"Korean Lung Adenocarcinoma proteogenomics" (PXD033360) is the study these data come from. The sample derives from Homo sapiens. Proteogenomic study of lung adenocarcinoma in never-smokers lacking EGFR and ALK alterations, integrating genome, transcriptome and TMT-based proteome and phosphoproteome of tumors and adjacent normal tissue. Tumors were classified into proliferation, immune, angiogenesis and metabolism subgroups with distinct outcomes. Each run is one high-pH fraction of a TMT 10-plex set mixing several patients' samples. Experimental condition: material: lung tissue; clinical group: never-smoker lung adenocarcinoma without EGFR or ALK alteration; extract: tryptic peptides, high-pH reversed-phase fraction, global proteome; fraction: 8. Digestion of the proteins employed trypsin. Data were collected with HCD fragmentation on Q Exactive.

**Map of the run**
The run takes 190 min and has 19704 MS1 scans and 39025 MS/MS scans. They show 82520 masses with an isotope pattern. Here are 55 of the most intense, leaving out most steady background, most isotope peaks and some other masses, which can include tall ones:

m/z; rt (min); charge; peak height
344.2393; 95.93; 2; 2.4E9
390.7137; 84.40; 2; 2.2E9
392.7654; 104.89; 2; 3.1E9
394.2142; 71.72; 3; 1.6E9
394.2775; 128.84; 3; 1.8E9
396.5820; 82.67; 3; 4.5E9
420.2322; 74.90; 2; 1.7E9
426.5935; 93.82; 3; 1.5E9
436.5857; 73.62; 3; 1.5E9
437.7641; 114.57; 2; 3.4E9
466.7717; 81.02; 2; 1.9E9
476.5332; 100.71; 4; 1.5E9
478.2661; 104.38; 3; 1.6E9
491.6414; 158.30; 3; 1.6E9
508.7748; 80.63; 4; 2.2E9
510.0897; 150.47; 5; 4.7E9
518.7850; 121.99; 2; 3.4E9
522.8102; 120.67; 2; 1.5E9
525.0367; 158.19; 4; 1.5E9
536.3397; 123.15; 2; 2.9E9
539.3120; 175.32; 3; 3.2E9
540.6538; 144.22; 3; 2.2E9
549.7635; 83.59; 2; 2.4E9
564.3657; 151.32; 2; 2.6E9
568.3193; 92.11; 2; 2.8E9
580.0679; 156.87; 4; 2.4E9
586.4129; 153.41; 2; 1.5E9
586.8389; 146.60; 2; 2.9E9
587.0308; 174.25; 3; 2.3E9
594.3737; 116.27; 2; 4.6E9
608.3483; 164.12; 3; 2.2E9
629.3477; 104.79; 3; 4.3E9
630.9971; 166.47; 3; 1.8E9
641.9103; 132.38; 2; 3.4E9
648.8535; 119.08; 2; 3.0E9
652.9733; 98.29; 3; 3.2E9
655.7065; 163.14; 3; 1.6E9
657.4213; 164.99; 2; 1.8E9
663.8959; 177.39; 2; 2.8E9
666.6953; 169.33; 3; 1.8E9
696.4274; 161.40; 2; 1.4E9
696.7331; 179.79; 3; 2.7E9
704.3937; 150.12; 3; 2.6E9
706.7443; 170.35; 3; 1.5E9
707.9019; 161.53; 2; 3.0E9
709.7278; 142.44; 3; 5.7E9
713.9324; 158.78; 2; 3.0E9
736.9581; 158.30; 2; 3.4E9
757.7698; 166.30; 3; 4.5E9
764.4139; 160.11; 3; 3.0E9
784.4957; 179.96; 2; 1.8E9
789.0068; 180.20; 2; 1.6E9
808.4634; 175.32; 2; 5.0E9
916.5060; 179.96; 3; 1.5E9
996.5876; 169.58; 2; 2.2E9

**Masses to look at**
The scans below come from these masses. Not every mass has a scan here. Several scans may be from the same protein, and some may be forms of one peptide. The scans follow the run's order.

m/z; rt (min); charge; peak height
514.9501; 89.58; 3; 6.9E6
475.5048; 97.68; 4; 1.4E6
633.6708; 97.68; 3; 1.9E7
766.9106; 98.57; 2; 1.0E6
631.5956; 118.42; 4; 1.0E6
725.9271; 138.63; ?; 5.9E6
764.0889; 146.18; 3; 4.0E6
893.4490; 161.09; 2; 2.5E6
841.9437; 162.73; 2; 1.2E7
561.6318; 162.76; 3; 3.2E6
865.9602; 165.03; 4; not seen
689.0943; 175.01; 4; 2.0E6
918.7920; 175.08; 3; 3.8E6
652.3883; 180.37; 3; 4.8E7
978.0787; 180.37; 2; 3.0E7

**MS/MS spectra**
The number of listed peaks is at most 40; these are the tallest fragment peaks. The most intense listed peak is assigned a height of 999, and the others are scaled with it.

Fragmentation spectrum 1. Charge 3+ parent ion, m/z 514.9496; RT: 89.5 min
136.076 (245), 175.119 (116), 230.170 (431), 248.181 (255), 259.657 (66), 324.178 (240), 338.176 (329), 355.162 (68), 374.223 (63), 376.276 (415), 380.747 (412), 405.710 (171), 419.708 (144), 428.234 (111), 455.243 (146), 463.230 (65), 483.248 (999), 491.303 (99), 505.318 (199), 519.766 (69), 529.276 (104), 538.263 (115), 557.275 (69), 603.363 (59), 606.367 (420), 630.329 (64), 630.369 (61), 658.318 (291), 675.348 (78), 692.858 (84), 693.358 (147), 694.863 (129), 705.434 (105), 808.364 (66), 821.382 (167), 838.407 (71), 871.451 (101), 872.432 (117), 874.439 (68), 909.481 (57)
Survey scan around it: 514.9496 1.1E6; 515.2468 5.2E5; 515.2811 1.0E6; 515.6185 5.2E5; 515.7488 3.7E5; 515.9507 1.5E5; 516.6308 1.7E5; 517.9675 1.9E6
Interpretation: (+229.16)-RC(+57.02)Q(+0.98)YVTEK(+229.16)
Est. probability: 99%
Could also be: -
Source protein: Fructose-bisphosphate aldolase A (ALDOA, P04075) (or a close relative)
Assignments:
136.076 → immonium Y
230.170 → tag ion
338.176 → b3 2+
376.276 → y1
419.708 → b4 2+
505.318 → y2
519.766 → b6 2+
529.276 → b2-NH3
606.367 → y3
658.318 → b3-NH3
675.348 → b3
705.434 → y4
821.382 → b4-NH3
838.407 → b4

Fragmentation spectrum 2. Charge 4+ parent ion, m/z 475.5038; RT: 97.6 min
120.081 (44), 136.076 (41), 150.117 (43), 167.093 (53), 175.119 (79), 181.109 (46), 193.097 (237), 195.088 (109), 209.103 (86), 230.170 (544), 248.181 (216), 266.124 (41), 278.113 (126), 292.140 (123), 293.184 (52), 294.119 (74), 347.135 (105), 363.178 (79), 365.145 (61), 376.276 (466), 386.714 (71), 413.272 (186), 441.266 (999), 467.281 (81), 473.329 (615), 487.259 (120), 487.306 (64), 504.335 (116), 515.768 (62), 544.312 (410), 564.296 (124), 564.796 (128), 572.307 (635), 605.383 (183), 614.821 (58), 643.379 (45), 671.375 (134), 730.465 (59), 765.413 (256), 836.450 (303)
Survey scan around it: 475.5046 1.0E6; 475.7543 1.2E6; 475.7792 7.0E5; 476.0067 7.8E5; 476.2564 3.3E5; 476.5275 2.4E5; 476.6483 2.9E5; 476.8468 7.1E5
Interpretation: (+229.16)-PNMVTPGHAC(+57.02)TQK(+229.16)
Est. probability: 99%
Could also be: -
Source protein: Fructose-bisphosphate aldolase A (ALDOA, P04075)
Assignments:
167.093 → internal GH-CO
181.109 → internal HA-CO
195.088 → internal GH
209.103 → internal HA
230.170 → tag ion
266.124 → internal GHA
292.140 → internal PGH
363.178 → internal PGHA
376.276 → y1
413.272 → a2
441.266 → b2
487.259 → y6 2+
487.306 → y2-NH3
504.335 → y2
515.768 → y7 2+
544.312 → a3
564.296 → y8 2+
564.796 → y8 2+ M+1
572.307 → b3
605.383 → y3
614.821 → y9 2+
643.379 → a4
671.375 → b4
765.413 → y4
836.450 → y5

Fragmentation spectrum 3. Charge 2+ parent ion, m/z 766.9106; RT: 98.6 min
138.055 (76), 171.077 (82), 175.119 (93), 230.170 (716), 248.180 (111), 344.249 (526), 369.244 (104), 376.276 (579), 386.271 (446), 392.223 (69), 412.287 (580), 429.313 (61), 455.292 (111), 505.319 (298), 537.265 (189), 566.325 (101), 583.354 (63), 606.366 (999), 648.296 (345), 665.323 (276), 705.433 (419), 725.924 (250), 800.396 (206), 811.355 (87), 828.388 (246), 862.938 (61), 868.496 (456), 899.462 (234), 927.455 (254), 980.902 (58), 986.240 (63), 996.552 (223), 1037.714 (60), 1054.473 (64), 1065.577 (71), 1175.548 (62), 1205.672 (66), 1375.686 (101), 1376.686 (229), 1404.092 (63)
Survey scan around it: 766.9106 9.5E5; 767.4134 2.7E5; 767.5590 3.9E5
Against scan 1, the neutral mass is about 10.02 Da lighter. Recurring here: that scan's y1, y2, y3 and y4. Moved by the same mass: that scan's b3 to 665.323, b4 to 828.388.
Interpretation: (+229.16)-RC(+47.98)QYVTEK(+229.16)
Est. probability: 90%
Could also be: -
Source protein: Fructose-bisphosphate aldolase A (ALDOA, P04075) (or a close relative)
Assignments:
230.170 → tag ion
376.276 → y1
386.271 → b1
505.319 → y2
537.265 → b2
606.366 → y3
648.296 → b3-NH3
665.323 → b3
705.433 → y4
800.396 → a4
811.355 → b4-NH3
828.388 → b4
868.496 → y5
899.462 → a5
927.455 → b5
996.552 → y6

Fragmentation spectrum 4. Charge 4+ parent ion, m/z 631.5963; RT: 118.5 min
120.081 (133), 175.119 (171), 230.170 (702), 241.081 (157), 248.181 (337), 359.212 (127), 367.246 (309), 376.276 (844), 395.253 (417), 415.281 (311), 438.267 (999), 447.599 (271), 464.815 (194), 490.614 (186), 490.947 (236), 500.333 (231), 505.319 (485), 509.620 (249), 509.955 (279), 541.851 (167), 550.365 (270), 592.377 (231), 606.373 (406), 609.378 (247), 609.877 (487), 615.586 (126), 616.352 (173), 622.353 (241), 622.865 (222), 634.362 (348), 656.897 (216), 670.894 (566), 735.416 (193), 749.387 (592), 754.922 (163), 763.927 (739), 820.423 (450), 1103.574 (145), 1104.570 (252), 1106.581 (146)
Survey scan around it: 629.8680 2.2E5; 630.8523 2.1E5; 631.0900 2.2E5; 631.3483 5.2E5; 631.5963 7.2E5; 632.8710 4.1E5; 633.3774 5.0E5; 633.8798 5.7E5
Interpretation: (+229.16)-K(+229.16)LEVAM(+15.99)EEEGLADEEK(+229.16)
Est. probability: 90%
Could also be: -
Source protein: Serine/threonine-protein kinase 38-like (STK38L, Q9Y2H1)
Assignments:
230.170 → tag ion
376.276 → y1
415.281 → b3 2+
464.815 → b4 2+
500.333 → b5 2+
505.319 → y2
616.352 → y3-H2O
634.362 → y3
749.387 → y4
820.423 → y5

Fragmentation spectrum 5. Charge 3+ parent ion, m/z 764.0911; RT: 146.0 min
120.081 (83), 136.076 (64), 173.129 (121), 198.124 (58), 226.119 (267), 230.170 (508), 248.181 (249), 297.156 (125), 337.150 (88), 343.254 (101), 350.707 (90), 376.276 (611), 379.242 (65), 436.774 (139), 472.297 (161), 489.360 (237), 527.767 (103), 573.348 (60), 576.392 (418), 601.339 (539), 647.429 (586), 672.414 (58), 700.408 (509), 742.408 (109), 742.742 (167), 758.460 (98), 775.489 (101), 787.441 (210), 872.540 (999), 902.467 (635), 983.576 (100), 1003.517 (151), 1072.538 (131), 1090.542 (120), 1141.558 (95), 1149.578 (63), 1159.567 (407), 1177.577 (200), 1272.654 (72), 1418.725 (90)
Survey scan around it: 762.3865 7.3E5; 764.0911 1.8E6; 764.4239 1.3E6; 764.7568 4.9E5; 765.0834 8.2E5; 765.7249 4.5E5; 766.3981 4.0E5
Interpretation: (+229.16)-IEEVSDTSSLQPQASLK(+229.16)
Est. probability: 99%
Could also be: -
Source protein: RNA polymerase II-associated protein 3 (RPAP3, Q9H6T3)
Assignments:
198.124 → internal QP-CO
226.119 → internal QP
230.170 → tag ion
297.156 → internal PQA
343.254 → b1
376.276 → y1
379.242 → y5-H2O 2+
436.774 → y6 2+
472.297 → b2
489.360 → y2
573.348 → a3
576.392 → y3
601.339 → b3
647.429 → y4
672.414 → a4
700.408 → b4
758.460 → y5-NH3
775.489 → y5
787.441 → b5
872.540 → y6
902.467 → b6
983.576 → y7-NH3
1003.517 → b7
1072.538 → b8-H2O
1090.542 → b8
1149.578 → a9
1159.567 → b9-H2O
1177.577 → b9
1272.654 → b10-H2O
1418.725 → b11

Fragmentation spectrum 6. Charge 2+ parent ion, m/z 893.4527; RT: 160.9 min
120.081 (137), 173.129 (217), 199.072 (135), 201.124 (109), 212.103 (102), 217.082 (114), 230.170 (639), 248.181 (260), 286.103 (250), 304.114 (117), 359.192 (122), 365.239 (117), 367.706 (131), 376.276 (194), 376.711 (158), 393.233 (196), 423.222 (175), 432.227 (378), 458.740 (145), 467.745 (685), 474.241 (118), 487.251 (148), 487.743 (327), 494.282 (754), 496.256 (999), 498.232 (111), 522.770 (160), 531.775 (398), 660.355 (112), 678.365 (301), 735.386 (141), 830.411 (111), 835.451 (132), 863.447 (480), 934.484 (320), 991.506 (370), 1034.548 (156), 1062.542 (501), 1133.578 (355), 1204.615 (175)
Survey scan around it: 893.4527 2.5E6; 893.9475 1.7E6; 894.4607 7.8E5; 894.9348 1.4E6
Interpretation: (+229.16)-YTPSGQAGAAASESLF
Est. probability: 90%
Could also be: -
Source protein: Fructose-bisphosphate aldolase A (ALDOA, P04075)
Assignments:
120.081 → immonium F
230.170 → tag ion
286.103 → internal SES-H2O
304.114 → internal SES
365.239 → a1
393.233 → b1
494.282 → b2
498.232 → internal PSGQAG
660.355 → b4-H2O
678.365 → b4
735.386 → b5
835.451 → a6
863.447 → b6
934.484 → b7
991.506 → b8
1034.548 → a9
1062.542 → b9
1133.578 → b10
1204.615 → b11

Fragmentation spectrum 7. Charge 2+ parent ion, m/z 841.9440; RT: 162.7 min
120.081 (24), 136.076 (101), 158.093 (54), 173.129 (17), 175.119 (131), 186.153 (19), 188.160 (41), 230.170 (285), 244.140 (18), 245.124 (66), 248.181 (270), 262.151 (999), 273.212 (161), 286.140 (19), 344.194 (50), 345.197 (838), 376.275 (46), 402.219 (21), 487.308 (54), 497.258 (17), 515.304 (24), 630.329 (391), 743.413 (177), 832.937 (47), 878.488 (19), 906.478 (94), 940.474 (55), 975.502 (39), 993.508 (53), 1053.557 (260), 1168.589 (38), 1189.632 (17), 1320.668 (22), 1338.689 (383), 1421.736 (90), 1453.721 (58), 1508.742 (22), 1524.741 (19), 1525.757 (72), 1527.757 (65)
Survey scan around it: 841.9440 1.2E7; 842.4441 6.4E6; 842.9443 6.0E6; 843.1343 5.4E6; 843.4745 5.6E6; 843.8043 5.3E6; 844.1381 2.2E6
Interpretation: (+229.16)-N(+0.98)GIDIYSLTVDSR
Est. probability: 99%
Could also be: -
Source protein: Inter-alpha-trypsin inhibitor heavy chain H4 (ITIH4, Q14624)
Assignments:
136.076 → immonium Y
158.093 → y1-NH3
175.119 → y1
230.170 → tag ion
244.140 → y2-H2O
245.124 → y2-NH3
262.151 → y2
286.140 → internal GID
345.197 → b1
402.219 → b2
487.308 → a3
515.304 → b3
630.329 → b4
743.413 → b5
832.937 → prec-H2O 2+
878.488 → a6
906.478 → b6
940.474 → y8
975.502 → b7-H2O
993.508 → b7
1053.557 → y9
1168.589 → y10
1189.632 → b9-H2O
1320.668 → y12-H2O
1338.689 → y12
1421.736 → b11

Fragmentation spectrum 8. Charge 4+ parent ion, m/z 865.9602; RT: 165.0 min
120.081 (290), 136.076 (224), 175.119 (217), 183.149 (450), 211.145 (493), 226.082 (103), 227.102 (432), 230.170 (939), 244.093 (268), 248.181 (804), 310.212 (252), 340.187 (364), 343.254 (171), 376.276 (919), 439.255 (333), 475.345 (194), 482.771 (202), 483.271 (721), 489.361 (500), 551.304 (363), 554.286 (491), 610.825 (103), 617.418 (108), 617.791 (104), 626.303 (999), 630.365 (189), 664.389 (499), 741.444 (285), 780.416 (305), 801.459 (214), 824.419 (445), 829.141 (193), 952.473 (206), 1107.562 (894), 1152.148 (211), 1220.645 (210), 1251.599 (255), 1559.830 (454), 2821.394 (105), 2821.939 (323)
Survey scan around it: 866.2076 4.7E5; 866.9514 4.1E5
Interpretation: (+229.16)-YASIC(+57.02)QQNGIVPIVEPEILPD(-18.01)GDHDLK(+229.16)
Est. probability: 20%
Could also be: (+229.16)-YASIC(+57.02)QQNGIVPIVEPEILPDGD(-18.01)HDLK(+229.16) [20%]; other [60%]
These differ only in where the modification sits.
Source protein: Fructose-bisphosphate aldolase A (ALDOA, P04075) (or a close relative), if the peptide is right
Assignments for the leading candidate:
136.076 → immonium Y
183.149 → internal PI-CO
211.145 → internal PI
227.102 → internal EP
230.170 → tag ion
310.212 → internal IVP
340.187 → internal PEI
376.276 → y1
439.255 → internal PIVE
489.361 → y2
551.304 → b3
554.286 → y8 2+
610.825 → y9 2+
664.389 → b4
741.444 → y4
780.416 → y12 2+
824.419 → b5
952.473 → b6
1107.562 → y8
1220.645 → y9
1251.599 → b9
1559.830 → y12

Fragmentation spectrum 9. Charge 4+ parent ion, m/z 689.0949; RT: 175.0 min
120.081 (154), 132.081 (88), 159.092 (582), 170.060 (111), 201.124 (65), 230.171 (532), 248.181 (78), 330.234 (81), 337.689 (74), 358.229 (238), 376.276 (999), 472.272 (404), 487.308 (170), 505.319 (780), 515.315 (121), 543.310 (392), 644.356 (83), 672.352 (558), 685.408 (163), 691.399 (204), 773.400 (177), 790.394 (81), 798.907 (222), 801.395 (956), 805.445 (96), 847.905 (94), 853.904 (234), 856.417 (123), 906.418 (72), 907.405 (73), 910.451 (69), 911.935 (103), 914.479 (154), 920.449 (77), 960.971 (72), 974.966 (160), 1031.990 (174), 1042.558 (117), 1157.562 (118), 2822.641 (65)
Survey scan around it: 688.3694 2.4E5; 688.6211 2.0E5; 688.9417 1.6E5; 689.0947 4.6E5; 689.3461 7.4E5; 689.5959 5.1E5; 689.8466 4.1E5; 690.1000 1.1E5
Interpretation: (+229.16)-QNAEELQDFMRDLENWEK(+229.16)
Est. probability: 99%
Could also be: -
Source protein: RNA polymerase II-associated protein 3 (RPAP3, Q9H6T3)
Assignments:
120.081 → immonium F
159.092 → immonium W
230.171 → tag ion
330.234 → a1
337.689 → y3-NH3 2+
358.229 → b1
376.276 → y1
472.272 → b2
487.308 → y2-H2O
505.319 → y2
515.315 → a3
543.310 → b3
644.356 → a4
672.352 → b4
691.399 → y3
773.400 → a5
790.394 → y10-NH3 2+
798.907 → y10 2+
801.395 → b5
805.445 → y4
847.905 → y11-NH3 2+
853.904 → b12 2+
856.417 → y11 2+
910.451 → b13 2+
911.935 → y12-NH3 2+
914.479 → b6
920.449 → y12 2+
974.966 → b14 2+
1031.990 → b15 2+
1157.562 → b8

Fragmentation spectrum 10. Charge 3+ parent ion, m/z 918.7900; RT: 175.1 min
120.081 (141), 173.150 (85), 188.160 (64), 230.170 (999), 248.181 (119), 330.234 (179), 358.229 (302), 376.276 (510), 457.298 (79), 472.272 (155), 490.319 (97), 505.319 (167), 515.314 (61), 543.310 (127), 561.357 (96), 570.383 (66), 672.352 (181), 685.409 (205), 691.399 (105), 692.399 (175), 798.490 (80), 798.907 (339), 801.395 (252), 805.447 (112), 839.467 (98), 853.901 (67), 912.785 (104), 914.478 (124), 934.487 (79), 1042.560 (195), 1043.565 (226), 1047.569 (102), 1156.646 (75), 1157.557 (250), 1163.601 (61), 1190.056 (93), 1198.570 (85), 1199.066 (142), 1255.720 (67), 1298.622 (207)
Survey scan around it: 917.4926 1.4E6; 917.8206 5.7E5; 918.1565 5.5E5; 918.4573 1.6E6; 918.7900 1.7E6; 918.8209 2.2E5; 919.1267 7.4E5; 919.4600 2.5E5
Interpretation: (+229.16)-QNAEELQDFMRDLENWEK(+229.16) picked at isotope +1
Est. probability: 99%
Could also be: -
Source protein: RNA polymerase II-associated protein 3 (RPAP3, Q9H6T3)
Assignments:
120.081 → immonium F
230.170 → tag ion
330.234 → a1
358.229 → b1
376.276 → y1
472.272 → b2
505.319 → y2
515.314 → a3
543.310 → b3
672.352 → b4
691.399 → y3
692.399 → y3 M+1
798.907 → y10 2+
801.395 → b5
805.447 → y4
853.901 → b12 2+
912.785 → prec-NH3 3+
914.478 → b6
934.487 → y5
1047.569 → y6
1157.557 → b8
1190.056 → y17-NH3 2+
1198.570 → y17 2+
1199.066 → y17 2+ M+1

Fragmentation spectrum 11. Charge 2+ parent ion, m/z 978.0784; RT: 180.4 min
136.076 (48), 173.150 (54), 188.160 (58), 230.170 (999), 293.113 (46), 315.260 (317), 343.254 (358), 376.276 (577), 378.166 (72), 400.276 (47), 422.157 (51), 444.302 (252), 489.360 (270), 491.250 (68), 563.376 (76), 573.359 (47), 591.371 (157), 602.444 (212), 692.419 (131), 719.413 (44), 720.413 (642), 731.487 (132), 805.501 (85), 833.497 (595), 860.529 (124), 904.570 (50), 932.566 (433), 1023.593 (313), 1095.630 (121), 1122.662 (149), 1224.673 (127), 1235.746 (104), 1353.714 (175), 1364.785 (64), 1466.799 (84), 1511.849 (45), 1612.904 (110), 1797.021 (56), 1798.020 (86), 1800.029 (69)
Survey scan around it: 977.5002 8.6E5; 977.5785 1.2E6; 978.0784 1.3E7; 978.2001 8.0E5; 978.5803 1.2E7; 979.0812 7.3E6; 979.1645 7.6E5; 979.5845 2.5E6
Interpretation: (+229.16)-ITFELVYEELLK(+229.16)
Est. probability: 99%
Could also be: -
Source protein: Inter-alpha-trypsin inhibitor heavy chain H4 (ITIH4, Q14624)
Assignments:
136.076 → immonium Y
230.170 → tag ion
293.113 → internal YE
315.260 → a1
343.254 → b1
376.276 → y1
378.166 → internal TFE
422.157 → internal YEE
444.302 → b2
489.360 → y2
491.250 → internal TFEL
563.376 → a3
573.359 → b3-H2O
591.371 → b3
602.444 → y3
692.419 → a4
720.413 → b4
731.487 → y4
805.501 → a5
833.497 → b5
860.529 → y5
904.570 → a6
932.566 → b6
1023.593 → y6
1095.630 → b7
1122.662 → y7
1224.673 → b8
1235.746 → y8
1353.714 → b9
1364.785 → y9
1466.799 → b10
1511.849 → y10
1612.904 → y11

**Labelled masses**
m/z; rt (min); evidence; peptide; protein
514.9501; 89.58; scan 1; (+229.16)-RC(+57.02)Q(+0.98)YVTEK(+229.16); ALDOA (or a close relative)
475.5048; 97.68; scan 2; (+229.16)-PNMVTPGHAC(+57.02)TQK(+229.16); ALDOA
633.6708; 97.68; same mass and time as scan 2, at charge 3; (+229.16)-PNMVTPGHAC(+57.02)TQK(+229.16); ALDOA
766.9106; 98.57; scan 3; (+229.16)-RC(+47.98)QYVTEK(+229.16); ALDOA (or a close relative)
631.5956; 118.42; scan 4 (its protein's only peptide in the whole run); (+229.16)-K(+229.16)LEVAM(+15.99)EEEGLADEEK(+229.16); STK38L (rests on one peptide)
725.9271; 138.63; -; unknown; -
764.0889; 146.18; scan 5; (+229.16)-IEEVSDTSSLQPQASLK(+229.16); RPAP3
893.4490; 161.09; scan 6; (+229.16)-YTPSGQAGAAASESLF; ALDOA
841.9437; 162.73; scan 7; (+229.16)-N(+0.98)GIDIYSLTVDSR; ITIH4
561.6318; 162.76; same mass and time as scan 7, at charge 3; (+229.16)-N(+0.98)GIDIYSLTVDSR; ITIH4
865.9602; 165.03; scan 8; (+229.16)-YASIC(+57.02)QQNGIVPIVEPEILPD(-18.01)GDHDLK(+229.16) (only a guess); ALDOA (or a close relative), if the peptide is right
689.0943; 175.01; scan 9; (+229.16)-QNAEELQDFMRDLENWEK(+229.16); RPAP3
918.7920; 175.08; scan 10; (+229.16)-QNAEELQDFMRDLENWEK(+229.16) picked at isotope +1; RPAP3
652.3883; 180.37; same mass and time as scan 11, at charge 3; (+229.16)-ITFELVYEELLK(+229.16); ITIH4
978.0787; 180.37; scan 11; (+229.16)-ITFELVYEELLK(+229.16); ITIH4

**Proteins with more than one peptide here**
- Scans 1, 2, 3 and 6: 3 peptides of Fructose-bisphosphate aldolase A (ALDOA, P04075). These scans cover residues 201-208, 231-243 and 343-358 of its 364 residues. 1 of the peptides could also come from a close relative. Scan 8 may belong here too.
- Scans 5, 9 and 10: 2 peptides of RNA polymerase II-associated protein 3 (RPAP3, Q9H6T3). These scans cover residues 16-33 and 499-515 of its 665 residues.
- Scans 7 and 11: 2 peptides of Inter-alpha-trypsin inhibitor heavy chain H4 (ITIH4, Q14624). These scans cover residues 31-43 and 140-151 of its 930 residues.